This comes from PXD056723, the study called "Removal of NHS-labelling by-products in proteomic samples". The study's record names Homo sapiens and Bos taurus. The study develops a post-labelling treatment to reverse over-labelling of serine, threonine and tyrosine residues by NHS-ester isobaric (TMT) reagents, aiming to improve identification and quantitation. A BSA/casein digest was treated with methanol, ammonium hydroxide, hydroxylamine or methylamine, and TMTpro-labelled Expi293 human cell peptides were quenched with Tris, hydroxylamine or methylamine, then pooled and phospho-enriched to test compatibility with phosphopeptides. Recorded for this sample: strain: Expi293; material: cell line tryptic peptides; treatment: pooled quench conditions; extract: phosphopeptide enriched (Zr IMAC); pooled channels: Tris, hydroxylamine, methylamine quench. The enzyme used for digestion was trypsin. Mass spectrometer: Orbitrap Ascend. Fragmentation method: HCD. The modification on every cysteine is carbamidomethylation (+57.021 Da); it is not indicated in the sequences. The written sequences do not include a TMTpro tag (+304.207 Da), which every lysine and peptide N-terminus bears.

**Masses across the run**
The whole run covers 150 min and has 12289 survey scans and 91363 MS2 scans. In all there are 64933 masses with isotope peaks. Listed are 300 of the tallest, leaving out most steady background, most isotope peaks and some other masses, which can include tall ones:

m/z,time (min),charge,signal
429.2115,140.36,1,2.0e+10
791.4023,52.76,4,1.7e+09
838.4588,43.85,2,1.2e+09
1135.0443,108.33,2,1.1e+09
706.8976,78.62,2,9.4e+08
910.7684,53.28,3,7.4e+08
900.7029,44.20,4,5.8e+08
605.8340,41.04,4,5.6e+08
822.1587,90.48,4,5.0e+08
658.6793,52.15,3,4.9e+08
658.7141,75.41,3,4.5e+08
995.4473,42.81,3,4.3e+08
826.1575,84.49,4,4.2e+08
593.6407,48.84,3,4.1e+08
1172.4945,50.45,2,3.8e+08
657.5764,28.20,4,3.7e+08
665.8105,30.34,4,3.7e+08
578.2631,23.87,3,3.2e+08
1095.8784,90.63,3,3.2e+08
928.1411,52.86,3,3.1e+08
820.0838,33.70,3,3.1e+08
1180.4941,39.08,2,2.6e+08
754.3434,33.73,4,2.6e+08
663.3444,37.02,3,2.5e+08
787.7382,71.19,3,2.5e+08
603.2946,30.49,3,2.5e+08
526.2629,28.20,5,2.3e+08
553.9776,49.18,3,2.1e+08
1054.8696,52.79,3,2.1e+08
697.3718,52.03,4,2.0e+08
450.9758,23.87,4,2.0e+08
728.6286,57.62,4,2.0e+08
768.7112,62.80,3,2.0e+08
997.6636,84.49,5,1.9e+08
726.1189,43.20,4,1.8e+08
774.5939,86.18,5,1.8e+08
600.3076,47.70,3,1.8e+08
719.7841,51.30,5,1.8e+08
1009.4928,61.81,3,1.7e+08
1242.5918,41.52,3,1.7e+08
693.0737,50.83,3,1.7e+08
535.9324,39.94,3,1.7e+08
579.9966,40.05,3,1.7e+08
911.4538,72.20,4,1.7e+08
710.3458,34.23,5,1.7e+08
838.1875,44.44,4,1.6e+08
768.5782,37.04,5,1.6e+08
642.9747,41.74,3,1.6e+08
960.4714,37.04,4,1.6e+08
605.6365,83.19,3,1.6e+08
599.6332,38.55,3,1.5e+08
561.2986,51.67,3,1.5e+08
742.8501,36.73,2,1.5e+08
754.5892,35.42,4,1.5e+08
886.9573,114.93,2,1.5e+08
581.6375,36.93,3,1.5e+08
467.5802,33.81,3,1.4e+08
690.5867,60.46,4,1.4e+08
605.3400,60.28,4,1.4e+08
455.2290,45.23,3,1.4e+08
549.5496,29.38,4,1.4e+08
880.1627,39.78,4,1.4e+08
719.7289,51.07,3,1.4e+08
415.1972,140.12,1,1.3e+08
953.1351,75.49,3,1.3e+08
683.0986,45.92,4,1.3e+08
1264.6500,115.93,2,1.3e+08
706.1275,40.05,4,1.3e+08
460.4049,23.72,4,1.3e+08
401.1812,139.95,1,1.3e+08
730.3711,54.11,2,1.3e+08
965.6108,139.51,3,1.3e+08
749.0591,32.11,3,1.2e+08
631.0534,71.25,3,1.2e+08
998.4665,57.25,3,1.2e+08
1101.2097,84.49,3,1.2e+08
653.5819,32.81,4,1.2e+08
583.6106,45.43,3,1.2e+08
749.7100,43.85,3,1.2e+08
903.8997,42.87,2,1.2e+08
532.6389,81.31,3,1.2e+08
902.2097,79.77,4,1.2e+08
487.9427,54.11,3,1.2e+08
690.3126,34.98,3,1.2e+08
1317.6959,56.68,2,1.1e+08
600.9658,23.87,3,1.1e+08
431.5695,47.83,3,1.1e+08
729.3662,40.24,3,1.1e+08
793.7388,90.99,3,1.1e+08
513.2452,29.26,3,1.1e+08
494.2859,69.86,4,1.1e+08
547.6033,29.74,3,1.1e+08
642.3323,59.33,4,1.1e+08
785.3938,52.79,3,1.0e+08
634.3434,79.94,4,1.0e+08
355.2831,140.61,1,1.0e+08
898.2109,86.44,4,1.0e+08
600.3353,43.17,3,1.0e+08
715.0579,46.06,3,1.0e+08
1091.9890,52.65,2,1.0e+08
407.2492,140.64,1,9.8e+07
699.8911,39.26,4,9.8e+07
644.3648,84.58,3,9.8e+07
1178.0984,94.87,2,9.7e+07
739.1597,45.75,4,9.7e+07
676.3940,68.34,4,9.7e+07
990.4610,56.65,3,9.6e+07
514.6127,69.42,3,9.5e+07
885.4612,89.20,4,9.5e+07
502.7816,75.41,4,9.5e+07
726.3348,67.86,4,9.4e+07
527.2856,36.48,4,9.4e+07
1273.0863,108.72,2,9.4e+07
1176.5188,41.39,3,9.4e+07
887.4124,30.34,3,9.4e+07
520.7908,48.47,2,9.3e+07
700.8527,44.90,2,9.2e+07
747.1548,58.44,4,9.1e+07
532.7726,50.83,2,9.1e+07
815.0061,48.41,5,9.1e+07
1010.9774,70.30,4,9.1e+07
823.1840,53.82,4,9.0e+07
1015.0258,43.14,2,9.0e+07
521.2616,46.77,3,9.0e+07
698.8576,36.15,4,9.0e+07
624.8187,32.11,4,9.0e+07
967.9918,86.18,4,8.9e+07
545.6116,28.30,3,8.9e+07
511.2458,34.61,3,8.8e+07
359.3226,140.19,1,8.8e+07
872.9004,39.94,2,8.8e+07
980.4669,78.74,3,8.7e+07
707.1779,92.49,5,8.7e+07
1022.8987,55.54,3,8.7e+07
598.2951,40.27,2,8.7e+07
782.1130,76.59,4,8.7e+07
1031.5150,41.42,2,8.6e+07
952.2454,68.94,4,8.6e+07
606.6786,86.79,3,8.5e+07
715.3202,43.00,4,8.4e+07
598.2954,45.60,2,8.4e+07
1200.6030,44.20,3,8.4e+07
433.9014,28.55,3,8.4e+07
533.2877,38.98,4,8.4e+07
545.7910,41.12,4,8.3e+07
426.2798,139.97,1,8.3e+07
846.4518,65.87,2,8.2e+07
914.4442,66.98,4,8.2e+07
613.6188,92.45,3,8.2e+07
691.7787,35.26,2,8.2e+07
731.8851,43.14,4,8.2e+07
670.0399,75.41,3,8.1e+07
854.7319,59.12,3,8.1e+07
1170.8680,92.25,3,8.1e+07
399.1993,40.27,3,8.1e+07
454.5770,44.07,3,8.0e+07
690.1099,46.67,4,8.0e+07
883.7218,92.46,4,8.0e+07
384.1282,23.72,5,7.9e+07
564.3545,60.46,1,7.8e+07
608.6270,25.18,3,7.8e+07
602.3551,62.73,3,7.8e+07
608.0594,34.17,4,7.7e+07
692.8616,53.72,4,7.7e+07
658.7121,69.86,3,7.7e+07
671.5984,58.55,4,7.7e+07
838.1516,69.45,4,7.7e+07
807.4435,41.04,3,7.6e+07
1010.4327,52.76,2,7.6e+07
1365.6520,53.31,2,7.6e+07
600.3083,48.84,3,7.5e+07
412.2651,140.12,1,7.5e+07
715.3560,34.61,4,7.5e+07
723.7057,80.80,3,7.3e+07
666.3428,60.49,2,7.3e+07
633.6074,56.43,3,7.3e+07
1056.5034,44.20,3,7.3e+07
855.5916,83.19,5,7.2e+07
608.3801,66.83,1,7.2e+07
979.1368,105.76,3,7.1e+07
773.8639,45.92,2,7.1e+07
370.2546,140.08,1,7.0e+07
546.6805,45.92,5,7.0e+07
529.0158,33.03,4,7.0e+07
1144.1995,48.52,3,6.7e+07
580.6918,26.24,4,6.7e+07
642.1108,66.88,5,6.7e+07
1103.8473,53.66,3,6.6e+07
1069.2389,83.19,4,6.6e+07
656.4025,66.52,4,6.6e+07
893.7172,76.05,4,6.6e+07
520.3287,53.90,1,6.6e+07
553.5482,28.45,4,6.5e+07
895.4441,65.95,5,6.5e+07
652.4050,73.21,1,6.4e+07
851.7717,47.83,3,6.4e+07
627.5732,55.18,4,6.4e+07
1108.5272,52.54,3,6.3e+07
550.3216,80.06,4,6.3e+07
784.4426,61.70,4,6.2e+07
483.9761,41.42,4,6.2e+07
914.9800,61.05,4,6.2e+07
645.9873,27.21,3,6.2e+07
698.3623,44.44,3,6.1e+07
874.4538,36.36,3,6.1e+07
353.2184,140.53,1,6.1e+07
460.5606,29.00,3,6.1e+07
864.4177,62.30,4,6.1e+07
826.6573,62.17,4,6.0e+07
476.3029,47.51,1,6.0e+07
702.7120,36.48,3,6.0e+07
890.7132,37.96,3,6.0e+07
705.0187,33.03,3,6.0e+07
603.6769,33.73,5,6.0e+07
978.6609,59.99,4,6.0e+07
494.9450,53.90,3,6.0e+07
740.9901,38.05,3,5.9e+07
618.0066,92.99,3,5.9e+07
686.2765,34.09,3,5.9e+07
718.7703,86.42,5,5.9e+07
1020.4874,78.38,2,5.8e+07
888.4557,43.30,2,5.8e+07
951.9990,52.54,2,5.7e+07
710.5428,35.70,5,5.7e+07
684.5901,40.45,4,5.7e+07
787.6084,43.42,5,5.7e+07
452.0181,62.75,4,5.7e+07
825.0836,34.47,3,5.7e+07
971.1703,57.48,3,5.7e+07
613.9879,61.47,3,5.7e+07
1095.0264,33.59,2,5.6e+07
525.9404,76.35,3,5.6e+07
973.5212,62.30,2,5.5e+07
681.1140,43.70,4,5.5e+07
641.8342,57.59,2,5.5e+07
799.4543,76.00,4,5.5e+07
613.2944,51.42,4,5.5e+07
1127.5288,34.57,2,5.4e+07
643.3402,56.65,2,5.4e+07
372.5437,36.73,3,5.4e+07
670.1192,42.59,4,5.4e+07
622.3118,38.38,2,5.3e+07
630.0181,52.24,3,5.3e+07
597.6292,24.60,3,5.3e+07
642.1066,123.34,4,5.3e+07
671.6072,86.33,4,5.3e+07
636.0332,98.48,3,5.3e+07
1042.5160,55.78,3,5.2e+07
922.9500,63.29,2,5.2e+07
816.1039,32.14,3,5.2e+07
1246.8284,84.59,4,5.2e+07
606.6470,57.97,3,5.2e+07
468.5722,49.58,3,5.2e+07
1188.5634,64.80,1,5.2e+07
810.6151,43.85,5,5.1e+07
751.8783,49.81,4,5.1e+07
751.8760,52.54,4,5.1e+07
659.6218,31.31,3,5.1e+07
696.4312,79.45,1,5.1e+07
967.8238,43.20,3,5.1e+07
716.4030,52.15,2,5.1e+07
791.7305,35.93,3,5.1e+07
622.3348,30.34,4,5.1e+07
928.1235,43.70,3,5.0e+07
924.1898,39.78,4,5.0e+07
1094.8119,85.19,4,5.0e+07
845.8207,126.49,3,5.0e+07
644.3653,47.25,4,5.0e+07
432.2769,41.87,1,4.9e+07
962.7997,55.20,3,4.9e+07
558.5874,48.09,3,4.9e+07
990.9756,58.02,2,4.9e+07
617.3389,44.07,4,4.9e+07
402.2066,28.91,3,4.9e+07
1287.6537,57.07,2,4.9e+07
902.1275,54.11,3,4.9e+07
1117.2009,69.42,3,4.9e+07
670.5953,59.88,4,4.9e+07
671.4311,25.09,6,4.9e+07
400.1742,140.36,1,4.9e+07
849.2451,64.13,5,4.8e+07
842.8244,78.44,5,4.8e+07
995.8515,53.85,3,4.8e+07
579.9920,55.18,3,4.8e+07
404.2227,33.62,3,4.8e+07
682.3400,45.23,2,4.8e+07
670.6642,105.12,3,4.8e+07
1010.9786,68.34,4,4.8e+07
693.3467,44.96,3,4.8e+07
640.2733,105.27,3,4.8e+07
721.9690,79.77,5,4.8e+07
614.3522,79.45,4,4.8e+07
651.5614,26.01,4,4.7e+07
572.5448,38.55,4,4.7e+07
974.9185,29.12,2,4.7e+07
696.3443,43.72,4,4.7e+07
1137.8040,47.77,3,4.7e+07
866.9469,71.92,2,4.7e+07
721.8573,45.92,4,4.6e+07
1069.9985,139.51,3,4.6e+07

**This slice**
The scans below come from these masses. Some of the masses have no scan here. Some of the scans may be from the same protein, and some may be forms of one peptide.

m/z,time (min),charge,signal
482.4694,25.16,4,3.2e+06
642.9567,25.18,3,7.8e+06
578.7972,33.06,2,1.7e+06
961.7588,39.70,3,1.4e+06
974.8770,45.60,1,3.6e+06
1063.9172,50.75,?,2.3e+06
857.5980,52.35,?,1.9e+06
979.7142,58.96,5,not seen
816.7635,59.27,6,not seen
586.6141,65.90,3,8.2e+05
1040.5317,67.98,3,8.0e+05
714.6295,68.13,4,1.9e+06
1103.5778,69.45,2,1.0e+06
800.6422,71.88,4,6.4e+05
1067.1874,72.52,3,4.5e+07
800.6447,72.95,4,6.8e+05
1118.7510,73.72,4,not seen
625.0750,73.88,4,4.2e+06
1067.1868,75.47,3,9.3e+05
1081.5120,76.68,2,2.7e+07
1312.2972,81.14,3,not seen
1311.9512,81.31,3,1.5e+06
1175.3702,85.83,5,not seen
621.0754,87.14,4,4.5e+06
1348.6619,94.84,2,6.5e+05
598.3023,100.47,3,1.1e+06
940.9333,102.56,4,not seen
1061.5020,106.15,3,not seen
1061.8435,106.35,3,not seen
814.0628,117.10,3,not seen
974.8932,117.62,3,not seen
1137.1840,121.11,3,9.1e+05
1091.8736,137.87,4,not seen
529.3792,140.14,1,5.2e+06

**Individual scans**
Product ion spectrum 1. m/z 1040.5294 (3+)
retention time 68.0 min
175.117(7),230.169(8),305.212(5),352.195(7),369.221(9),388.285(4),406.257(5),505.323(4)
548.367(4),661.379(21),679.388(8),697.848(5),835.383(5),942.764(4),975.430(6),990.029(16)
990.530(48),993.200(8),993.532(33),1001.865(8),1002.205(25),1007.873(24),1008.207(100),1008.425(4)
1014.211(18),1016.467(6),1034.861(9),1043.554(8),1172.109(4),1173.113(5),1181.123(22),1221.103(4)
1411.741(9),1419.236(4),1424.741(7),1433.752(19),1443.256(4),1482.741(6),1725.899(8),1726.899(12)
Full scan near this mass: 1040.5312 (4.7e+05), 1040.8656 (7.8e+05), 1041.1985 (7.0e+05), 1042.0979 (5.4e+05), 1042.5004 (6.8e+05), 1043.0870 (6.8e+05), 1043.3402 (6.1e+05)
Peak labels:
175.117  y_1 +R
369.221  y_3 +PP
1725.899  y_18
990.029  y_20^2+ +PR
1221.103  y_24^2+
406.257  b_1 +T
505.323  b_2 +V
679.388  b_4 +SS
697.848  b_10^2+
352.195  y_3-17
1172.109  y_24-98^2+
661.379  b_4-18
1043.554  b_8-98
1007.873  parent-98^3+
1034.861  parent-17^3+
305.212  intact tag
1726.899  y_18 isotope
What it could be:
1. TVSSPPTS(+79.97)PRPGSAATVSASTSNIIPPR (confidence 85%)
Source protein: Signal recognition particle subunit SRP72 (SRP72, O76094)

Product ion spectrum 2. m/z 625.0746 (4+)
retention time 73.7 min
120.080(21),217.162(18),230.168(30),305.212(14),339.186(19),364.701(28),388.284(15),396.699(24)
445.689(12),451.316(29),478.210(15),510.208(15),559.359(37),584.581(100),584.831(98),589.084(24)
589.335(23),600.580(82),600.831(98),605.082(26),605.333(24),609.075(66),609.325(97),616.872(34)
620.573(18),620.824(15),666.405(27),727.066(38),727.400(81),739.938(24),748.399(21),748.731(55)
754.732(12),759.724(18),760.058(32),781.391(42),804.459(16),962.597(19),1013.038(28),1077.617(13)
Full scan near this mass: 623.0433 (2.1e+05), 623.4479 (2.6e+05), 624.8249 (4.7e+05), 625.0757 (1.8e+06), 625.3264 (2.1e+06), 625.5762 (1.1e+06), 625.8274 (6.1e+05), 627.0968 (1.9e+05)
Peak labels:
451.316  y_1 +K
559.359  y_4^2+ +SFK
616.872  y_5^2+ +D
666.405  y_6^2+ +V
739.938  y_7^2+ +F
804.459  y_8^2+ +E
445.689  b_4^2+
510.208  b_5^2+ +E
339.186  b_3-98^2+
396.699  b_4-98^2+
600.580  parent-98^4+
609.075  parent-64^4+
620.573  parent-18^4+
120.080  Imm-F
305.212  intact tag
600.831  parent-98^4+ isotope
609.325  parent-64^4+ isotope
620.824  parent-18^4+ isotope
What it could be:
1. RM(+15.99)S(+79.97)DEFVDSFKK (confidence 99%)
Source protein: Bcl2-associated agonist of cell death (BAD, Q92934)

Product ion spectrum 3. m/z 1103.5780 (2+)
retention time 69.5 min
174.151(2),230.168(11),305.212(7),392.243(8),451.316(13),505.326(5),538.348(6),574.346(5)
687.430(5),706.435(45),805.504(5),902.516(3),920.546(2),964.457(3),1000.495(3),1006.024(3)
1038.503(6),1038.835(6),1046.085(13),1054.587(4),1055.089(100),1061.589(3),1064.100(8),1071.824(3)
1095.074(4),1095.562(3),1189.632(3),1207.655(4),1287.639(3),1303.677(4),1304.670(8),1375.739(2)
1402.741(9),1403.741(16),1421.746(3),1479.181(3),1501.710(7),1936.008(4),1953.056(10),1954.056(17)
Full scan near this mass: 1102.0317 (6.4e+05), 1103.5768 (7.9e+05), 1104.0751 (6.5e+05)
Peak labels:
451.316  y_1 +K
538.348  y_2 +S
706.435  y_4 +PA
805.504  y_5 +V
1421.746  y_11
392.243  b_1 +S
505.326  b_2 +I
1000.495  b_6
1403.741  y_11-18
574.346  b_3-98
687.430  b_4-98
902.516  b_6-98
1189.632  b_9-98
1303.677  b_10-98
1402.741  b_11-98
1054.587  parent-98^2+
305.212  intact tag
What it could be:
1. SIS(+79.97)LSQSAENVPASK (confidence 85%)
2. SISLS(+79.97)QSAENVPASK (confidence 10%)
Source protein: Guanine nucleotide exchange factor subunit RIC1 (RIC1, Q4ADV7)

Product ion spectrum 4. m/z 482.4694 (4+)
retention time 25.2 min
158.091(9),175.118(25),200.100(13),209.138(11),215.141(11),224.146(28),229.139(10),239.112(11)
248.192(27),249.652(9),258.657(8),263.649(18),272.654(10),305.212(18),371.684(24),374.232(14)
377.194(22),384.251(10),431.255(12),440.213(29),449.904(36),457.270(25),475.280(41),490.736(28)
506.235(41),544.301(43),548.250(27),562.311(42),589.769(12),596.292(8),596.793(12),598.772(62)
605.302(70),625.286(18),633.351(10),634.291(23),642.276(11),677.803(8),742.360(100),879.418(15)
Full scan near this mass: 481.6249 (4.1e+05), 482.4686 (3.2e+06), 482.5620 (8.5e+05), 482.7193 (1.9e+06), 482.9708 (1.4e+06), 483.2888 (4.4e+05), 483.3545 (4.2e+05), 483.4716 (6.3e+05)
Peak labels:
175.118  y_1 +R
377.194  y_3 +MA
506.235  y_4 +E
605.302  y_5 +V
742.360  y_6 +H
371.684  y_6^2+
879.418  y_7 +H
440.213  y_7^2+
490.736  y_8^2+ +T
548.250  y_9^2+ +D
598.772  y_10^2+ +T
634.291  y_11^2+ +A
677.803  y_12^2+ +S
158.091  y_1-17
589.769  y_10-18^2+
625.286  y_11-18^2+
475.280  b_2-98
562.311  b_3-98
642.276  b_3-18
633.351  b_4-98
239.112  internal-TH
305.212  intact tag
What it could be:
1. S(+79.97)TSATDTHHVEMAR (confidence 90%)
2. ST(+79.97)SATDTHHVEMAR (confidence 5%)
Source protein: Branched-chain alpha-ketoacid dehydrogenase kinase (BCKDK, O14874)

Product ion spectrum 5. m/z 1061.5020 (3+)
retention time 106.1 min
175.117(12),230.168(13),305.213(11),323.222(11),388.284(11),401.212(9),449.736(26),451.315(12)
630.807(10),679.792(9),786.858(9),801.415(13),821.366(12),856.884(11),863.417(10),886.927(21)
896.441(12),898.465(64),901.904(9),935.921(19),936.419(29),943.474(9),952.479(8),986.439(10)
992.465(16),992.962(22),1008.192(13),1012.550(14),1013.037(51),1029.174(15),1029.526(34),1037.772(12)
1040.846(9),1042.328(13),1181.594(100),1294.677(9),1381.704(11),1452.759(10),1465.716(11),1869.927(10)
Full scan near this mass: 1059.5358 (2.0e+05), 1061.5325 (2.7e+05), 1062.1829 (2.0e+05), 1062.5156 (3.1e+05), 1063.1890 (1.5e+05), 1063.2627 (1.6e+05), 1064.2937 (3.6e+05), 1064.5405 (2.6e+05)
Peak labels:
175.117  y_1 +R
801.415  y_8
401.212  y_8^2+
898.465  y_9 +P
449.736  y_9^2+
1181.594  y_11 +PW
1294.677  y_12 +L
1381.704  y_13 +S
679.792  b_10^2+
786.858  b_12^2+ +TL
630.807  b_10-98^2+
821.366  b_13-18^2+
856.884  b_14-18^2+
935.921  b_16-18^2+
936.419  b_16-17^2+
952.479  b_17-98^2+
992.465  b_17-18^2+
992.962  b_17-17^2+
305.213  intact tag
What it could be:
1. RESGS(+79.97)GPSTDTLSAASLPWPPGSSQLGR (confidence 35%)
2. RESGSGPS(+79.97)TDTLSAASLPWPPGSSQLGR (confidence 30%)
3. RES(+79.97)GSGPSTDTLSAASLPWPPGSSQLGR (confidence 15%)
4. RESGSGPST(+79.97)DTLSAASLPWPPGSSQLGR (confidence 10%)
Source protein: Kinase suppressor of Ras 1 (KSR1, Q8IVT5)

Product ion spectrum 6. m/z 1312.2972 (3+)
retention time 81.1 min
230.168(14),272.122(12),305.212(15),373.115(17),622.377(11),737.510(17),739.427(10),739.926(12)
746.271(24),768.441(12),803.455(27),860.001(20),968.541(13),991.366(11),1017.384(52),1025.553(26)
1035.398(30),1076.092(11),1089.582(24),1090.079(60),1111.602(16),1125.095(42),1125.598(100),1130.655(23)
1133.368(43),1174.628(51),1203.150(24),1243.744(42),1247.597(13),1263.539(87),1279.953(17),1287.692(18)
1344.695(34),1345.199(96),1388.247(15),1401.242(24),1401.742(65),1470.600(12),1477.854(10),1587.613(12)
Peak labels:
1133.368  y_10
737.510  b_1 +K
1130.655  b_4 +YTE
1243.744  b_5 +L
622.377  b_5^2+
1477.854  b_7 +PH
739.427  b_7^2+
803.455  b_9^2+ +GA
860.001  b_10^2+ +I
1025.553  b_13^2+ +SED
1089.582  b_14^2+ +Q
1125.095  b_15^2+ +A
1174.628  b_16^2+ +V
1203.150  b_17^2+ +G
1344.695  b_20^2+ +PAD
1401.242  b_21^2+ +I
1035.398  y_10-98
373.115  internal-PCD
305.212  intact tag
739.926  b_7^2+ isotope
1090.079  b_14^2+ isotope
1125.598  b_15^2+ isotope
1345.199  b_20^2+ isotope
1401.742  b_21^2+ isotope
What it could be:
1. KYTELPHGAISEDQAVGPADIPCDS(+79.97)TGQTST as its M+1 isotope (confidence 30%)
2. KYTELPHGAISEDQAVGPADIPCDSTGQTS(+79.97)T as its M+1 isotope (confidence 30%)
3. KYTELPHGAISEDQAVGPADIPCDSTGQT(+79.97)ST as its M+1 isotope (confidence 15%)
4. KYTELPHGAISEDQAVGPADIPCDST(+79.97)GQTST as its M+1 isotope (confidence 10%)
Source protein: dCTP pyrophosphatase 1 (DCTPP1, Q9H773)

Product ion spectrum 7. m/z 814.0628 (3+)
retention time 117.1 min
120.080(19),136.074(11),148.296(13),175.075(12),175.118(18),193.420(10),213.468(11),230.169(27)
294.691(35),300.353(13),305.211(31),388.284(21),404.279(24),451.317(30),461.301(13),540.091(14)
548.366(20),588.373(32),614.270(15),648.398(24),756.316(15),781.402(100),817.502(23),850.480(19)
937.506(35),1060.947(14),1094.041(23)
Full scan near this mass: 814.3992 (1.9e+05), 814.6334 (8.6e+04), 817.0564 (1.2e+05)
Peak labels:
451.317  y_1 +K
588.373  y_2 +H
294.691  y_2^2+
404.279  b_1 +V
648.398  b_3 +ML
850.480  b_5 +MA
937.506  b_6 +S
781.402  parent-98^3+
136.074  Imm-Y
305.211  intact tag
What it could be:
1. VMLMASPS(+79.97)MEDLYHK (confidence 55%)
2. VMLMASPSMEDLY(+79.97)HK (confidence 25%)
3. VMLMAS(+79.97)PSMEDLYHK (confidence 10%)
Source protein: Cell division cycle and apoptosis regulator protein 1 (CCAR1, Q8IX12)

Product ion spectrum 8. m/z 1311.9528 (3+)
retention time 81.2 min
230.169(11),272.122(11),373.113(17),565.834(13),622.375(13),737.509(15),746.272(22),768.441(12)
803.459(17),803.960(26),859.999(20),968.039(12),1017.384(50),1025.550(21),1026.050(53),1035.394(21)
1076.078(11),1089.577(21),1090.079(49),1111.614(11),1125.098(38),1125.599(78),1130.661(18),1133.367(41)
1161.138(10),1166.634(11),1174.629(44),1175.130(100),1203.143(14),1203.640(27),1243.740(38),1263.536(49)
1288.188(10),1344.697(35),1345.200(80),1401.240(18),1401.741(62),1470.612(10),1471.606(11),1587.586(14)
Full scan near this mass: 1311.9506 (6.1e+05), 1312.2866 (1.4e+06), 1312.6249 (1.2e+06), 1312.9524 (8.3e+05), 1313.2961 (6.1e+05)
Peak labels:
1133.367  y_10
737.509  b_1 +K
1130.661  b_4 +YTE
565.834  b_4^2+
1243.740  b_5 +L
622.375  b_5^2+
803.459  b_9^2+
859.999  b_10^2+ +I
968.039  b_12^2+ +SE
1025.550  b_13^2+ +D
1089.577  b_14^2+ +Q
1125.098  b_15^2+ +A
1174.629  b_16^2+ +V
1203.143  b_17^2+ +G
1344.697  b_20^2+ +PAD
1401.240  b_21^2+ +I
1035.394  y_10-98
373.113  internal-PCD
803.960  b_9^2+ isotope
1090.079  b_14^2+ isotope
1125.599  b_15^2+ isotope
1175.130  b_16^2+ isotope
1203.640  b_17^2+ isotope
1345.200  b_20^2+ isotope
What it could be:
1. KYTELPHGAISEDQAVGPADIPCDS(+79.97)TGQTST (confidence 30%)
2. KYTELPHGAISEDQAVGPADIPCDSTGQTS(+79.97)T (confidence 25%)
3. KYTELPHGAISEDQAVGPADIPCDSTGQT(+79.97)ST (confidence 15%)
4. KYTELPHGAISEDQAVGPADIPCDST(+79.97)GQTST (confidence 10%)
Source protein: dCTP pyrophosphatase 1 (DCTPP1, Q9H773)

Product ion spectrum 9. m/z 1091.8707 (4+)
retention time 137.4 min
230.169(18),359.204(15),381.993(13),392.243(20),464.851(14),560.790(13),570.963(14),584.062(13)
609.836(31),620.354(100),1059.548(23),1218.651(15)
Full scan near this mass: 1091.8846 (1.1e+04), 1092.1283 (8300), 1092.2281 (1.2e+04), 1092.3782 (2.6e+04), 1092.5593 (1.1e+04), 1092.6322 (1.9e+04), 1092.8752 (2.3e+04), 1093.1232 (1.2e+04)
Peak labels: none
What it could be: none found

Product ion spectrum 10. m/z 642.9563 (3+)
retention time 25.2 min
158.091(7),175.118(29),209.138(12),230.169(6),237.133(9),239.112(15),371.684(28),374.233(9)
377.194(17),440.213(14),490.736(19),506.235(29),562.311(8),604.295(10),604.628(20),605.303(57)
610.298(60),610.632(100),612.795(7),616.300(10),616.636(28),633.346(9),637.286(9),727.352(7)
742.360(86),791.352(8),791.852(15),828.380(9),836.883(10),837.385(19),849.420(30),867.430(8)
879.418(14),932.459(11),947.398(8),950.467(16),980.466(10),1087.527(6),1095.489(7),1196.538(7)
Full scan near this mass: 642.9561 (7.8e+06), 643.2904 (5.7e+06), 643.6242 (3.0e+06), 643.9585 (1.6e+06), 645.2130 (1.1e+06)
Same neutral mass as scan 4, at another charge and at about the same time. Shared peaks include that scan's y_3, y_4, y_5, y_6, y_6^2+, y_7, y_7^2+ and y_8^2+.
Peak labels:
175.118  y_1 +R
377.194  y_3 +MA
506.235  y_4 +E
605.303  y_5 +V
742.360  y_6 +H
371.684  y_6^2+
879.418  y_7 +H
440.213  y_7^2+
980.466  y_8 +T
490.736  y_8^2+
1095.489  y_9 +D
1196.538  y_10 +T
947.398  b_6
158.091  y_1-17
562.311  b_3-98
633.346  b_4-98
849.420  b_6-98
950.467  b_7-98
1087.527  b_8-98
612.795  b_9-98^2+
610.298  parent-98^3+
637.286  parent-17^3+
209.138  internal-HV-28
237.133  internal-HV
239.112  internal-TH
610.632  parent-98^3+ isotope
What it could be:
1. S(+79.97)TSATDTHHVEMAR (confidence 85%)
2. STS(+79.97)ATDTHHVEMAR (confidence 10%)
Source protein: Branched-chain alpha-ketoacid dehydrogenase kinase (BCKDK, O14874)

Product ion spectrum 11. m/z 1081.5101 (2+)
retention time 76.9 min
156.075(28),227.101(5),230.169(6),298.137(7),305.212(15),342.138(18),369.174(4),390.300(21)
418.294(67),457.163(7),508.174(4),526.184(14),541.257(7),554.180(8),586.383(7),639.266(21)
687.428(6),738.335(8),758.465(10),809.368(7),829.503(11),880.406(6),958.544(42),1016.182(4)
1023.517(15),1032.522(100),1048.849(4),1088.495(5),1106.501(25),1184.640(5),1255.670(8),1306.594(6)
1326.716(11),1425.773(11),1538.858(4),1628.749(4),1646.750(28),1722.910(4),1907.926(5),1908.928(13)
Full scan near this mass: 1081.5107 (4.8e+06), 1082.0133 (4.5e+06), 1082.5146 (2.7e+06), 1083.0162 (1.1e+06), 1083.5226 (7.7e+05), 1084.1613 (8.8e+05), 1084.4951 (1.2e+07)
Peak labels: none
What it could be: no reliable match

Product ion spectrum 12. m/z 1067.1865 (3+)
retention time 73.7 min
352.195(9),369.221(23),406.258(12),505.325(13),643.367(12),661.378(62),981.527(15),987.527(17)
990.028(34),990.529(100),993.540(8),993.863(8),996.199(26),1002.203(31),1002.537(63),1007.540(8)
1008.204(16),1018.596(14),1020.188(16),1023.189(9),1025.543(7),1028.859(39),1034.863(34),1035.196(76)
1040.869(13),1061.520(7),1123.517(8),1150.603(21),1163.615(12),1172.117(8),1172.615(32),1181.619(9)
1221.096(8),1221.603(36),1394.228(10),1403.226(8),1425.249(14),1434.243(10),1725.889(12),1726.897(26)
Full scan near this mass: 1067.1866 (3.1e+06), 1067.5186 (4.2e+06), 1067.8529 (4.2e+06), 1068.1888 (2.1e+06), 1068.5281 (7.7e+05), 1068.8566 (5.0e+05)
Against scan 1, the neutral mass is about 79.97 Da heavier. The peaks in common include that scan's b_1, b_2, y_3, y_18, y_20^2+ and y_24^2+.
Peak labels:
369.221  y_3 +PPR
1725.889  y_18
990.028  y_20^2+ +PR
1221.096  y_24^2+
406.258  b_1 +T
505.325  b_2 +V
352.195  y_3-17
1172.117  y_24-98^2+
661.378  b_4-98
1123.517  b_8-98
What it could be:
1. TVSS(+79.97)PPTS(+79.97)PRPGSAATVSASTSNIIPPR (confidence 55%)
Source protein: Signal recognition particle subunit SRP72 (SRP72, O76094), if the peptide is right

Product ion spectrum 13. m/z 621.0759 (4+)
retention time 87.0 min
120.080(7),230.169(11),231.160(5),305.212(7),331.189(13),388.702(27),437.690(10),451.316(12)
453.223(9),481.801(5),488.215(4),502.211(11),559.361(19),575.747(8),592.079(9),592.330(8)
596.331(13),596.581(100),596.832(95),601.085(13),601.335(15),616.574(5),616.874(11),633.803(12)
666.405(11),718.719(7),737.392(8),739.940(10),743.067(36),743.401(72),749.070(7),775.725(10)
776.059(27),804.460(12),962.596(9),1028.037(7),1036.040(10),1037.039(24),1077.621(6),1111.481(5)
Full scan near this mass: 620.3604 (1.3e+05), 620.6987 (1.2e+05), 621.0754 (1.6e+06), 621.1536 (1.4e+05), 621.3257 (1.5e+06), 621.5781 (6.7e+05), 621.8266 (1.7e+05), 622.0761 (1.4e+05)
Against scan 2, the neutral mass is about 15.99 Da lighter. Shared peaks include that scan's y_1, y_4^2+, y_5^2+, y_6^2+, y_7^2+ and y_8^2+. Moved by the same mass, divided by the ion's charge: scan 2's b_4^2+ to 437.690, b_5^2+ to 502.211.
Peak labels:
451.316  y_1 +K
559.361  y_4^2+ +SFK
616.874  y_5^2+ +D
666.405  y_6^2+ +V
739.940  y_7^2+ +F
804.460  y_8^2+ +E
231.160  b_1^2+ +R
437.690  b_4^2+ +MS(+79.97)D
502.211  b_5^2+ +E
575.747  b_6^2+ +F
331.189  b_3-98^2+
388.702  b_4-98^2+
453.223  b_5-98^2+
633.803  b_8-98^2+
596.581  parent-98^4+
616.574  parent-18^4+
120.080  Imm-F
305.212  intact tag
596.832  parent-98^4+ isotope
What it could be:
1. RMS(+79.97)DEFVDSFKK (confidence 99%)
Source protein: Bcl2-associated agonist of cell death (BAD, Q92934)

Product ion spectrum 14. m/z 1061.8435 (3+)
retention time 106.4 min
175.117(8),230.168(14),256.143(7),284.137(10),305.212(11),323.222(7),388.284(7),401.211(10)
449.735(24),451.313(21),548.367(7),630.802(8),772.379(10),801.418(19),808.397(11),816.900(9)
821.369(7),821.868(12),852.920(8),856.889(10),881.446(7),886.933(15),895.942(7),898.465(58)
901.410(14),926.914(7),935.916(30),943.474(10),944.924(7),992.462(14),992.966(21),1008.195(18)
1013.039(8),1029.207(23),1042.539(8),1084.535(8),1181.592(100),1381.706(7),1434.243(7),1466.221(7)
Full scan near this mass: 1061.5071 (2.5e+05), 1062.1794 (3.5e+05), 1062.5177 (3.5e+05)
Peak labels:
175.117  y_1 +R
801.418  y_8
401.211  y_8^2+
898.465  y_9 +P
449.735  y_9^2+
1084.535  y_10 +W
1181.592  y_11 +P
1381.706  y_13 +SL
901.410  b_15^2+
944.924  b_16^2+ +S
881.446  y_9-17
630.802  b_10-98^2+
821.369  b_13-18^2+
821.868  b_13-17^2+
816.900  b_14-98^2+
856.889  b_14-18^2+
895.942  b_16-98^2+
935.916  b_16-18^2+
992.462  b_17-18^2+
256.143  internal-PW-28
284.137  internal-PW
305.212  intact tag
992.966  b_17-18^2+ isotope
What it could be:
1. RESGSGPS(+79.97)TDTLSAASLPWPPGSSQLGR as its M+1 isotope (confidence 45%)
2. RESGSGPST(+79.97)DTLSAASLPWPPGSSQLGR as its M+1 isotope (confidence 25%)
3. RESGS(+79.97)GPSTDTLSAASLPWPPGSSQLGR as its M+1 isotope (confidence 5%)
4. RES(+79.97)GSGPSTDTLSAASLPWPPGSSQLGR as its M+1 isotope (confidence 5%)
Source protein: Kinase suppressor of Ras 1 (KSR1, Q8IVT5), if the peptide is right

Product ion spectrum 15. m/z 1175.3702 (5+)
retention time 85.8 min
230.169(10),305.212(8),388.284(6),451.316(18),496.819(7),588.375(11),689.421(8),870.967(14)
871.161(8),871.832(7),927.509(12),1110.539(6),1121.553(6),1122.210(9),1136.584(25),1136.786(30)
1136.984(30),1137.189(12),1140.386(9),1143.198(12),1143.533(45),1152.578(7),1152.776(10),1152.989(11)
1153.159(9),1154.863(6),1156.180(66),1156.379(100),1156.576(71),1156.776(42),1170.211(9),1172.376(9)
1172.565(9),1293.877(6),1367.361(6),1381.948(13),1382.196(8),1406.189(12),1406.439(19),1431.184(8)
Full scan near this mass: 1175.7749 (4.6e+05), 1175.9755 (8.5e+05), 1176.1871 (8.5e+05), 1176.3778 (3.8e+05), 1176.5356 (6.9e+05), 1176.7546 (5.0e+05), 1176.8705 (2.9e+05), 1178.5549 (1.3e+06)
Peak labels: none
What it could be: no confident match

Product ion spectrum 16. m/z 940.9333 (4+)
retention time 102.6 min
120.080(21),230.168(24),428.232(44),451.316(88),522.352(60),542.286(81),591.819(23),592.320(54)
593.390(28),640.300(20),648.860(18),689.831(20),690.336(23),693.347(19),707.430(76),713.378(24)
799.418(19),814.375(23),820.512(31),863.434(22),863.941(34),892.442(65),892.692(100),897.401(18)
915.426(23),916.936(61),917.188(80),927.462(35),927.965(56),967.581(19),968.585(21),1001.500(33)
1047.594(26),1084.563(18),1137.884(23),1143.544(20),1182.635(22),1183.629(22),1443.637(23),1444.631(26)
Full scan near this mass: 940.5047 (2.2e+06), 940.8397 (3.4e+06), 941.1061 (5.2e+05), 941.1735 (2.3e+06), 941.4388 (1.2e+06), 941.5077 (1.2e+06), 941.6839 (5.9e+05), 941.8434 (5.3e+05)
Peak labels: none
What it could be: unassigned

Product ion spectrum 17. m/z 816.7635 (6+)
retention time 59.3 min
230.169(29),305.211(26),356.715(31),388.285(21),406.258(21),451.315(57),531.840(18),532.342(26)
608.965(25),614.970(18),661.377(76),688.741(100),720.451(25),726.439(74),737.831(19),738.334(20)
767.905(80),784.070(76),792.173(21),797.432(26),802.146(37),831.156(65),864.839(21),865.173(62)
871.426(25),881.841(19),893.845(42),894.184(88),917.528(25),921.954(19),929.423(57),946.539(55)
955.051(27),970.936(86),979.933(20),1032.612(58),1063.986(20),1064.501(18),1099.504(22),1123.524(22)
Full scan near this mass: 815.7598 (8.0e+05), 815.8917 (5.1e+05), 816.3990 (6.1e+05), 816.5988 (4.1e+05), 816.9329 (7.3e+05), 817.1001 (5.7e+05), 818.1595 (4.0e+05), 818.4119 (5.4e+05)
Peak labels:
451.315  y_1 +K
720.451  y_4 +PAT
1032.612  y_14^2+
688.741  y_14^3+
726.439  y_15^3+ +I
802.146  y_17^3+ +NI
831.156  y_18^3+ +S
864.839  y_19^3+ +T
893.845  y_20^3+ +S
917.528  y_21^3+ +A
946.539  y_22^3+ +S
406.258  b_1 +T
737.831  b_10^2+
929.423  b_15^2+
979.933  b_16^2+ +T
661.377  b_4-98
1123.524  b_8-98
970.936  b_16-18^2+
1063.986  b_18-18^2+
1099.504  b_19-18^2+
305.211  intact tag
738.334  b_10^2+ isotope
865.173  y_19^3+ isotope
894.184  y_20^3+ isotope
What it could be:
1. TVSS(+79.97)PPTS(+79.97)PRPGSAATVSASTSNIIPPRHQKPAGAPATK as its M+1 isotope (confidence 65%)
2. TVS(+79.97)SPPTS(+79.97)PRPGSAATVSASTSNIIPPRHQKPAGAPATK as its M+1 isotope (confidence 15%)
3. TVSS(+79.97)PPT(+79.97)SPRPGSAATVSASTSNIIPPRHQKPAGAPATK as its M+1 isotope (confidence 5%)
Source protein: Signal recognition particle subunit SRP72 (SRP72, O76094)

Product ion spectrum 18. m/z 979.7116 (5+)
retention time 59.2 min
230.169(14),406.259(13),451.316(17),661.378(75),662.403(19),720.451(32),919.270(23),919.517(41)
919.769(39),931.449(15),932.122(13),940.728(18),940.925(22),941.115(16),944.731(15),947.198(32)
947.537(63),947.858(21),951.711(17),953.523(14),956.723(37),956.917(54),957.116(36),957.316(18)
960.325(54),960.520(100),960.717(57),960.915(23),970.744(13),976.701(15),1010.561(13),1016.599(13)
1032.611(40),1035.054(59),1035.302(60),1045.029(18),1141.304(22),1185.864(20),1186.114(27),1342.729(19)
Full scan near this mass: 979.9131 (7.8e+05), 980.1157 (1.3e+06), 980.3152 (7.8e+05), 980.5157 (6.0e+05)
Peak labels:
451.316  y_1 +K
720.451  y_4 +PAT
1016.599  y_8
1032.611  y_14^2+
406.259  b_1 +T
661.378  b_4-98
What it could be:
1. TVSS(+79.97)PPTS(+79.97)PRPGSAATVSASTSNIIPPRHQKPAGAPATK (confidence 15%)
2. TVS(+79.97)SPPTS(+79.97)PRPGSAATVSASTSNIIPPRHQKPAGAPATK (confidence 5%)
3. TVSS(+79.97)PPTSPRPGSAATVSASTS(+79.97)NIIPPRHQKPAGAPATK (confidence 5%)
4. TVSS(+79.97)PPTSPRPGSAATVSAS(+79.97)TSNIIPPRHQKPAGAPATK (confidence 5%)
Source protein: Signal recognition particle subunit SRP72 (SRP72, O76094), if the peptide is right

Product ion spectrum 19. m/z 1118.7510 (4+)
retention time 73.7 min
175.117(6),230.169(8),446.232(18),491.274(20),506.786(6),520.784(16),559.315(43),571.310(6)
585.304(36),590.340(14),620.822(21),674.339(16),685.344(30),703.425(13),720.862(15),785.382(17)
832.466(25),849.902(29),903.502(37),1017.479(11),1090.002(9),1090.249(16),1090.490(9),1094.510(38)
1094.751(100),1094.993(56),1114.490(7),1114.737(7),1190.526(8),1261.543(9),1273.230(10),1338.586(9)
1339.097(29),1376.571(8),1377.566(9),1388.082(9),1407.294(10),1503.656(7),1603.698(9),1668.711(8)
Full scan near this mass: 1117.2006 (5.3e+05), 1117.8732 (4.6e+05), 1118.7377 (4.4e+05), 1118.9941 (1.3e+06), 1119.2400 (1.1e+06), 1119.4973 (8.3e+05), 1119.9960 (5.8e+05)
Peak labels:
175.117  y_1 +R
446.232  y_4 +PSS
559.315  y_5 +L
674.339  y_6 +D
1017.479  y_9 +EVD
1261.543  y_11 +ED
1376.571  y_12 +D
491.274  b_2 +AD
590.340  b_3 +V
703.425  b_4 +L
832.466  b_5 +E
903.502  b_6 +A
520.784  b_7^2+ +H
585.304  b_8^2+ +E
620.822  b_9^2+ +A
685.344  b_10^2+ +E
720.862  b_11^2+ +A
785.382  b_12^2+ +E
849.902  b_13^2+ +E
1338.586  y_22-98^2+
1114.490  parent-17^4+
1114.737  parent-17^4+ isotope
1377.566  y_12 isotope
What it could be:
1. ADVLEAHEAEAEEPEAGKS(+79.97)EAEDDEDEVDDLPSSR (confidence 99%)
Source protein: Kinase suppressor of Ras 1 (KSR1, Q8IVT5)

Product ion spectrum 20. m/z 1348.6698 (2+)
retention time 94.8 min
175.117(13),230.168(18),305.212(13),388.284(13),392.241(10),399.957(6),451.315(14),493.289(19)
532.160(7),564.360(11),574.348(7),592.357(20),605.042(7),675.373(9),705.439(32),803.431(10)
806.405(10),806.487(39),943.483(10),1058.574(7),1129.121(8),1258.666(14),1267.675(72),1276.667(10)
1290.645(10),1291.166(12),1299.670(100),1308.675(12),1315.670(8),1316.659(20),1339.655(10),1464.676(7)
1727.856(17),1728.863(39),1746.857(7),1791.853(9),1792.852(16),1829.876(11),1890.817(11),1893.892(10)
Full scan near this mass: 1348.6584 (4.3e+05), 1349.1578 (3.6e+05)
Peak labels: none
What it could be: unidentified

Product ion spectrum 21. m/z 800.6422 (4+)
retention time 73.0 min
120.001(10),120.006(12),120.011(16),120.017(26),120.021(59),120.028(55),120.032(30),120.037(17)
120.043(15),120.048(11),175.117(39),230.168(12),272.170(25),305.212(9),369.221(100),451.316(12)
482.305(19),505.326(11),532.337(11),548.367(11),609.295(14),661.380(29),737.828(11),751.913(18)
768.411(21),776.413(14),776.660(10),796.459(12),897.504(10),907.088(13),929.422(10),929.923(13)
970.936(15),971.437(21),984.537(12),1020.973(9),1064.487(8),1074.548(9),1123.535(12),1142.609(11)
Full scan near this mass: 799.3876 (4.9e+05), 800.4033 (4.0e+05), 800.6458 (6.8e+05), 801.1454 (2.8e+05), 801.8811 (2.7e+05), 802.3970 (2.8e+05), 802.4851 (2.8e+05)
Against scan 1, the neutral mass is about 79.97 Da heavier. Recurring here: scan 1's b_2, y_1 and y_3. Moved by the same mass, divided by the ion's charge: that scan's b_10^2+ to 737.828.
Peak labels:
175.117  y_1 +R
272.170  y_2 +P
369.221  y_3 +P
482.305  y_4 +I
796.459  y_7 +SNI
897.504  y_8 +T
984.537  y_9 +S
1142.609  y_11 +SA
505.326  b_2 +TV
737.828  b_10^2+
929.422  b_15^2+
661.380  b_4-98
1123.535  b_8-98
970.936  b_16-18^2+
971.437  b_16-17^2+
1020.973  b_17-17^2+
1064.487  b_18-17^2+
305.212  intact tag
929.923  b_15^2+ isotope
What it could be:
1. TVSS(+79.97)PPTS(+79.97)PRPGSAATVSASTSNIIPPR (confidence 60%)
2. TVS(+79.97)SPPTS(+79.97)PRPGSAATVSASTSNIIPPR (confidence 15%)
3. TVSS(+79.97)PPT(+79.97)SPRPGSAATVSASTSNIIPPR (confidence 5%)
Source protein: Signal recognition particle subunit SRP72 (SRP72, O76094), if the peptide is right

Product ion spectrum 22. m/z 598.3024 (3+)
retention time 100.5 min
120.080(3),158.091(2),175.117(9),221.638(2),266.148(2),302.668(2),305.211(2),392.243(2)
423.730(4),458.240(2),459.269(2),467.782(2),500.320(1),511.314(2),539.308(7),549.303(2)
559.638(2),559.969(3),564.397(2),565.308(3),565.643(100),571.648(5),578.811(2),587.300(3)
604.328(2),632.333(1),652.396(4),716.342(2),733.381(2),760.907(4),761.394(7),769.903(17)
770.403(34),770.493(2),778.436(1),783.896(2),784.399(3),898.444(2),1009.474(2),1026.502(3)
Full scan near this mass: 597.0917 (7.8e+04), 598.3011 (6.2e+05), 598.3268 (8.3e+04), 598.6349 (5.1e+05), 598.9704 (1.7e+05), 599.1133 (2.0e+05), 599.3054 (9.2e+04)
Peak labels:
175.117  y_1 +R
604.328  y_4 +CLR
302.668  y_4^2+
423.730  y_6^2+ +LE
392.243  b_1 +S
539.308  b_2 +F
652.396  b_3 +L
158.091  y_1-17
587.300  y_4-17
716.342  y_5-17
458.240  y_7-98^2+
578.811  y_9-98^2+
760.907  b_10-98^2+
511.314  a_2
565.643  parent-98^3+
120.080  Imm-F
305.211  intact tag
What it could be:
1. SFLQS(+79.97)LECLRR (confidence 99%)
Source protein: Uncharacterized protein C11orf96 (C11orf96, Q7Z7L8)

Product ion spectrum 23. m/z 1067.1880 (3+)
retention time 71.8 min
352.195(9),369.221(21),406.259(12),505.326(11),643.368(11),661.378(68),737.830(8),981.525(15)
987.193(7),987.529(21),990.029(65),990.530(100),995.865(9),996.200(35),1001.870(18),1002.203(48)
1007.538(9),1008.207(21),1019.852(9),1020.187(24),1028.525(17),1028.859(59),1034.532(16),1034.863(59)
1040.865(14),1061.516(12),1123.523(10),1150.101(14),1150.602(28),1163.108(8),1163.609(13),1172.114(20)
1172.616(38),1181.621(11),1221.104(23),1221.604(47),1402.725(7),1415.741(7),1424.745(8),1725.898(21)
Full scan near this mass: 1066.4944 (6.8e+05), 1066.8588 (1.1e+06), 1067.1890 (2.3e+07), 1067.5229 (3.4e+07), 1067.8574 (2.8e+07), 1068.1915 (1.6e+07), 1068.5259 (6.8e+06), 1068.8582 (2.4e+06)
Relative to scan 1, this peptide measures about 79.98 Da heavier. Recurring here: that scan's b_1, b_2, y_3, y_18, y_20^2+ and y_24^2+. Moved by the same mass, divided by the ion's charge: scan 1's b_10^2+ to 737.830.
Peak labels:
369.221  y_3 +PPR
1725.898  y_18
990.029  y_20^2+ +PR
1221.104  y_24^2+
406.259  b_1 +T
505.326  b_2 +V
737.830  b_10^2+
352.195  y_3-17
1172.114  y_24-98^2+
661.378  b_4-98
1123.523  b_8-98
1034.532  parent-98^3+
1061.516  parent-17^3+
990.530  y_20^2+ isotope
1172.616  y_24-98^2+ isotope
1221.604  y_24^2+ isotope
What it could be:
1. TVSS(+79.97)PPTS(+79.97)PRPGSAATVSASTSNIIPPR (confidence 85%)
Source protein: Signal recognition particle subunit SRP72 (SRP72, O76094)

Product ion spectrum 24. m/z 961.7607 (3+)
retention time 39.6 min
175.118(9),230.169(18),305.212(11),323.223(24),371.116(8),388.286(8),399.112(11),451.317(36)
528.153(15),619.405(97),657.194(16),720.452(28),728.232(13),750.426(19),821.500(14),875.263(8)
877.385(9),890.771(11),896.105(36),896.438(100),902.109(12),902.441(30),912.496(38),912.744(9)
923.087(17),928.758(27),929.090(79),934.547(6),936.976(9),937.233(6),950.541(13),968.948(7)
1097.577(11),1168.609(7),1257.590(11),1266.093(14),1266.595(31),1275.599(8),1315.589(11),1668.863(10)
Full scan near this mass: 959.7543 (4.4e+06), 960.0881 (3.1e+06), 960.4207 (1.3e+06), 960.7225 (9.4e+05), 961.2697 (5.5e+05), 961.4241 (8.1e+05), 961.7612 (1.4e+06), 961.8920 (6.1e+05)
Peak labels: none
What it could be: no reliable match

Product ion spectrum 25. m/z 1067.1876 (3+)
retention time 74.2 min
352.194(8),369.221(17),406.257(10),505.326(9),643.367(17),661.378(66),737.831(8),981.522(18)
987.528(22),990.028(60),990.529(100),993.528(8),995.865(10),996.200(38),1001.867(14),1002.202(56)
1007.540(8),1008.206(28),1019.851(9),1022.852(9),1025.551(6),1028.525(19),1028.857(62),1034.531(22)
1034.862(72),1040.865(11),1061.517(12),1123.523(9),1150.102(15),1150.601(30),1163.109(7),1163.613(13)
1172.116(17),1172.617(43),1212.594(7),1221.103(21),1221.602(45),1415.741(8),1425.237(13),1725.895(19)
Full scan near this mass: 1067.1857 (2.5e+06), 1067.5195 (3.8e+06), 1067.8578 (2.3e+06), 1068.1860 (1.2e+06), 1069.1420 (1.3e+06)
The same precursor as scan 23, but 2 min later. Recurring here: scan 23's b_1, b_2, b_10^2+, y_3, y_18, y_20^2+ and y_24^2+.
Peak labels:
369.221  y_3 +PPR
1725.895  y_18
990.028  y_20^2+ +PR
1221.103  y_24^2+
406.257  b_1 +T
505.326  b_2 +V
737.831  b_10^2+
352.194  y_3-17
981.522  y_20-17^2+
1172.116  y_24-98^2+
1212.594  y_24-17^2+
661.378  b_4-98
1123.523  b_8-98
1034.531  parent-98^3+
1061.517  parent-17^3+
990.529  y_20^2+ isotope
1034.862  parent-98^3+ isotope
1172.617  y_24-98^2+ isotope
1221.602  y_24^2+ isotope
What it could be:
1. TVSS(+79.97)PPTS(+79.97)PRPGSAATVSASTSNIIPPR (confidence 85%)
Source protein: Signal recognition particle subunit SRP72 (SRP72, O76094)

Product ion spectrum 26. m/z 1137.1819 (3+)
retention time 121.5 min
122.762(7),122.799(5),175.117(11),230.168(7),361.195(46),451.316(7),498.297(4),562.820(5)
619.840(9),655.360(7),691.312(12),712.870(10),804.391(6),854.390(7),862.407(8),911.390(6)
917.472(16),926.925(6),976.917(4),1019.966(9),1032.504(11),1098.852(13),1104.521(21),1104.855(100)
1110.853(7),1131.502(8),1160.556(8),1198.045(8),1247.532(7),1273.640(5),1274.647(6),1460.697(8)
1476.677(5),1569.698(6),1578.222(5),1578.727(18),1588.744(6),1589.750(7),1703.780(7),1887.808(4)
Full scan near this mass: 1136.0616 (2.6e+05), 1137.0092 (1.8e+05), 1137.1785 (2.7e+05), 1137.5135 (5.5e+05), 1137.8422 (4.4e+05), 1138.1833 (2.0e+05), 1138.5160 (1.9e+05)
Peak labels:
175.117  y_1 +R
361.195  y_2 +W
691.312  y_5 +SQD
804.391  y_6 +L
917.472  y_7 +L
1032.504  y_8 +D
1160.556  y_9 +Q
1273.640  y_10 +L
1588.744  y_13 +EGE
1703.780  y_14 +D
498.297  b_3^2+ +KEE
562.820  b_4^2+ +E
619.840  b_5^2+ +N
655.360  b_6^2+ +A
712.870  b_7^2+ +D
911.390  b_10^2+ +S(+79.97)DD
1887.808  y_16-98
862.407  b_10-98^2+
926.925  b_11-98^2+
1019.966  b_13-98^2+
1198.045  b_16-98^2+
1104.521  parent-98^3+
1131.502  parent-17^3+
1274.647  y_10 isotope
1589.750  y_13 isotope
What it could be:
1. KEEENADS(+79.97)DDEGELQDLLSQDWR (confidence 99%)
Source protein: Zinc finger protein 830 (ZNF830, Q96NB3)

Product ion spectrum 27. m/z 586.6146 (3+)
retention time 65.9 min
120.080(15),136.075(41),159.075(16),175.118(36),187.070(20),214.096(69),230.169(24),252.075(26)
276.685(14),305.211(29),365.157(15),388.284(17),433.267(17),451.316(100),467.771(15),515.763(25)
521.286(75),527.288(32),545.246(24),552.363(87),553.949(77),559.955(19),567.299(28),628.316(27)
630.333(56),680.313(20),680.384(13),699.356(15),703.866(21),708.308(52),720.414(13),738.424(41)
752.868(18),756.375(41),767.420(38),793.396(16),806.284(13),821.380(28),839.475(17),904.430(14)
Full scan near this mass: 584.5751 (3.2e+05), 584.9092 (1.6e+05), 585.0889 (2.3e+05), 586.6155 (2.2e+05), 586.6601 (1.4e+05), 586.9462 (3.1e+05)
Peak labels:
175.118  y_1 +R
630.333  y_5
567.299  b_2 +FD
680.384  b_3 +L
767.420  b_4 +S
699.356  y_6-98
756.375  y_7-98
515.763  b_7-98^2+
628.316  b_9-98^2+
553.949  parent-98^3+
120.080  Imm-F
305.211  intact tag
What it could be:
1. FDLSHGS(+79.97)PQMVR (confidence 99%)
Source protein: Kinase suppressor of Ras 1 (KSR1, Q8IVT5)

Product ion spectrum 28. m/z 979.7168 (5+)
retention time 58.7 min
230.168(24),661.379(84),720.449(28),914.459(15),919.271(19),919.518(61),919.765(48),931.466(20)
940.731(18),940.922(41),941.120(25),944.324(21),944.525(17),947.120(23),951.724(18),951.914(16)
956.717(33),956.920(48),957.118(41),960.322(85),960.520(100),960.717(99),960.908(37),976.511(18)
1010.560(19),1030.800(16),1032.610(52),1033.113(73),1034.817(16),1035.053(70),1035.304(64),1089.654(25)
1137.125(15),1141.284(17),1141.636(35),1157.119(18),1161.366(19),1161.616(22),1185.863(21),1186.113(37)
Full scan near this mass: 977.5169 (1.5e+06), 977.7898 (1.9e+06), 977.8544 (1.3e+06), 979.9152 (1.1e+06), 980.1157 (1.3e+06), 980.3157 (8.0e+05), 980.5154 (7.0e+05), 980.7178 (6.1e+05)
Peak labels: none
What it could be: unidentified

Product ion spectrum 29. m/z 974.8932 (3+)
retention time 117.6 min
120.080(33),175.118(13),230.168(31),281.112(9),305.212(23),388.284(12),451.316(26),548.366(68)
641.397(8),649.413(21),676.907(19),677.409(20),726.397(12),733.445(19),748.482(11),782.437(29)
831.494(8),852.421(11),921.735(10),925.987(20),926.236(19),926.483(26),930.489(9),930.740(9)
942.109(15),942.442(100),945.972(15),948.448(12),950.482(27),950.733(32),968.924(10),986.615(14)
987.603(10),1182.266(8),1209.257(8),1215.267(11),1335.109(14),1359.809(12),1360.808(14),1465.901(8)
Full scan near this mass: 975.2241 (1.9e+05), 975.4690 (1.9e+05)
Peak labels:
451.316  y_1 +K
548.366  y_2 +P
649.413  y_3 +T
748.482  y_4 +V
1359.809  y_11
782.437  b_8^2+
987.603  y_7-18
676.907  b_7-98^2+
1465.901  b_8-98
733.445  b_8-98^2+
120.080  Imm-F
305.212  intact tag
677.409  b_7-98^2+ isotope
1360.808  y_11 isotope
What it could be:
1. KLSQS(+79.97)FALPVTGGTVVTPK (confidence 65%)
2. KLS(+79.97)QSFALPVTGGTVVTPK (confidence 25%)
Source protein: RUN domain-containing protein 1 (RUNDC1, Q96C34)

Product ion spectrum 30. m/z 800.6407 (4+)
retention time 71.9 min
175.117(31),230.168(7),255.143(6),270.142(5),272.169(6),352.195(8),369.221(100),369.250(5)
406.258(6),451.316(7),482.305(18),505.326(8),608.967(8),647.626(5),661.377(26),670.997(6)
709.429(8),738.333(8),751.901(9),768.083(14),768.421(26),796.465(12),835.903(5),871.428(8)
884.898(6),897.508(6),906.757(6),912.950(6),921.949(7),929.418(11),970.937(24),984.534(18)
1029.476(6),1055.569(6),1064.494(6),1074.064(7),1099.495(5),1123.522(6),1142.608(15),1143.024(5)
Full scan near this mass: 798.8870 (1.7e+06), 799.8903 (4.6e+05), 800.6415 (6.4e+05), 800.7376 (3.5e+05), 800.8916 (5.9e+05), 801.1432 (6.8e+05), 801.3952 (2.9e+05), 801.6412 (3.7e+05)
The same neutral mass as scan 25, in a different charge state, but 2 min earlier. The peaks in common include scan 25's b_1, b_2 and y_3.
Peak labels:
175.117  y_1 +R
272.169  y_2 +P
369.221  y_3 +P
482.305  y_4 +I
709.429  y_6 +NI
796.465  y_7 +S
897.508  y_8 +T
984.534  y_9 +S
1055.569  y_10 +A
1142.608  y_11 +S
406.258  b_1 +T
505.326  b_2 +V
929.418  b_15^2+
1029.476  b_17^2+ +TV
255.143  y_2-17
352.195  y_3-17
661.377  b_4-98
1123.522  b_8-98
884.898  b_14-18^2+
970.937  b_16-18^2+
1099.495  b_19-18^2+
1143.024  b_20-18^2+
What it could be:
1. TVSS(+79.97)PPTS(+79.97)PRPGSAATVSASTSNIIPPR (confidence 60%)
2. TVS(+79.97)SPPTS(+79.97)PRPGSAATVSASTSNIIPPR (confidence 20%)
3. TVSS(+79.97)PPTSPRPGS(+79.97)AATVSASTSNIIPPR (confidence 5%)
Source protein: Signal recognition particle subunit SRP72 (SRP72, O76094)

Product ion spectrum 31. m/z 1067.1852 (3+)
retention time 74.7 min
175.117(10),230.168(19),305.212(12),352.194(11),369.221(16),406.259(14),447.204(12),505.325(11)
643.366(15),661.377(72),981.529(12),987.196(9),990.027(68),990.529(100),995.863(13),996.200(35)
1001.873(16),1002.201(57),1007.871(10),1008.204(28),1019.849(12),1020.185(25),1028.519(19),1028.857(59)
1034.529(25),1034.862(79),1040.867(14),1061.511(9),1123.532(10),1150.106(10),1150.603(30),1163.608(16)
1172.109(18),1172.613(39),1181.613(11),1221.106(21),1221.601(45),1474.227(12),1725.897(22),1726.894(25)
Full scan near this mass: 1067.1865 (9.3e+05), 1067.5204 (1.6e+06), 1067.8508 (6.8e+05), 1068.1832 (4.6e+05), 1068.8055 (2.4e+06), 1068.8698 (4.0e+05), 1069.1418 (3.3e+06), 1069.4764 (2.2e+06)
The same precursor as scan 25 and at about the same time. The peaks in common include scan 25's b_1, b_2, y_3, y_18, y_20^2+ and y_24^2+.
Peak labels:
175.117  y_1 +R
369.221  y_3 +PP
1725.897  y_18
990.027  y_20^2+ +PR
1221.106  y_24^2+
406.259  b_1 +T
505.325  b_2 +V
352.194  y_3-17
1172.109  y_24-98^2+
661.377  b_4-98
1123.532  b_8-98
1034.529  parent-98^3+
1061.511  parent-17^3+
305.212  intact tag
990.529  y_20^2+ isotope
1034.862  parent-98^3+ isotope
1172.613  y_24-98^2+ isotope
1221.601  y_24^2+ isotope
1726.894  y_18 isotope
What it could be:
1. TVSS(+79.97)PPTS(+79.97)PRPGSAATVSASTSNIIPPR (confidence 85%)
Source protein: Signal recognition particle subunit SRP72 (SRP72, O76094)

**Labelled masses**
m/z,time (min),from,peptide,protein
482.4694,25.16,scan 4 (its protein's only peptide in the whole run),S(+79.97)TSATDTHHVEMAR (site uncertain),BCKDK (rests on one peptide)
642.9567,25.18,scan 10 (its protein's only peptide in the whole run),S(+79.97)TSATDTHHVEMAR (site uncertain),BCKDK (rests on one peptide)
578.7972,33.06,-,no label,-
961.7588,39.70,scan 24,no label,-
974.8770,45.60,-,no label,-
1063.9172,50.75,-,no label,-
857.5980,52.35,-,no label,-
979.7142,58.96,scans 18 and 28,TVSS(+79.97)PPTS(+79.97)PRPGSAATVSASTSNIIPPRHQKPAGAPATK (only a guess),"SRP72, if the peptide is right"
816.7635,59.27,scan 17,TVSS(+79.97)PPTS(+79.97)PRPGSAATVSASTSNIIPPRHQKPAGAPATK as its M+1 isotope (site uncertain),SRP72
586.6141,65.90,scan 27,FDLSHGS(+79.97)PQMVR,KSR1
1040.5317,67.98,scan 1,TVSSPPTS(+79.97)PRPGSAATVSASTSNIIPPR,SRP72
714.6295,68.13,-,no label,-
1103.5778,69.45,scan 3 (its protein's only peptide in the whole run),SIS(+79.97)LSQSAENVPASK (site uncertain),RIC1 (rests on one peptide)
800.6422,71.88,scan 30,TVSS(+79.97)PPTS(+79.97)PRPGSAATVSASTSNIIPPR (site uncertain),SRP72
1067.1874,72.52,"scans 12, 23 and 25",TVSS(+79.97)PPTS(+79.97)PRPGSAATVSASTSNIIPPR,SRP72
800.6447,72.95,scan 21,TVSS(+79.97)PPTS(+79.97)PRPGSAATVSASTSNIIPPR (uncertain),"SRP72, if the peptide is right"
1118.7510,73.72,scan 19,ADVLEAHEAEAEEPEAGKS(+79.97)EAEDDEDEVDDLPSSR,KSR1
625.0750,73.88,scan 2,RM(+15.99)S(+79.97)DEFVDSFKK,BAD
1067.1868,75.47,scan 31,TVSS(+79.97)PPTS(+79.97)PRPGSAATVSASTSNIIPPR,SRP72
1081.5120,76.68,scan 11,no label,-
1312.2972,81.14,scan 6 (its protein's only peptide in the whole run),KYTELPHGAISEDQAVGPADIPCDS(+79.97)TGQTST as its M+1 isotope (site uncertain),DCTPP1 (rests on one peptide)
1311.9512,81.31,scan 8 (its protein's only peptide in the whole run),KYTELPHGAISEDQAVGPADIPCDS(+79.97)TGQTST (site uncertain),DCTPP1 (rests on one peptide)
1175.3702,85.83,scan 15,no label,-
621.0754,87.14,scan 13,RMS(+79.97)DEFVDSFKK,BAD
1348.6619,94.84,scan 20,no label,-
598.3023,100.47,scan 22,SFLQS(+79.97)LECLRR,C11orf96
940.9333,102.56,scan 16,no label,-
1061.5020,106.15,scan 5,RESGS(+79.97)GPSTDTLSAASLPWPPGSSQLGR (site uncertain),KSR1
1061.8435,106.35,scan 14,RESGSGPS(+79.97)TDTLSAASLPWPPGSSQLGR as its M+1 isotope (only a guess),"KSR1, if the peptide is right"
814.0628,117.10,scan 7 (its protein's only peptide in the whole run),VMLMASPS(+79.97)MEDLYHK (site uncertain),CCAR1 (rests on one peptide)
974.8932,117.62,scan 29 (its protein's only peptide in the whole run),KLSQS(+79.97)FALPVTGGTVVTPK (site uncertain),RUNDC1 (rests on one peptide)
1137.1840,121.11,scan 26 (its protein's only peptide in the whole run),KEEENADS(+79.97)DDEGELQDLLSQDWR,ZNF830 (rests on one peptide)
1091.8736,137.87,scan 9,no label,-
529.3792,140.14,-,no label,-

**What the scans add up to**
- Scans 1, 17, 23, 25, 30 and 31: 2 peptides of Signal recognition particle subunit SRP72 (SRP72, O76094). These scans cover residues 618-656 of its 671 residues. Scans 12, 18 and 21 may belong here too.
- Scans 5, 19 and 27: 3 peptides of Kinase suppressor of Ras 1 (KSR1, Q8IVT5). These scans cover residues 190-217, 328-339 and 551-585 of its 923 residues. Scan 14 may belong here too.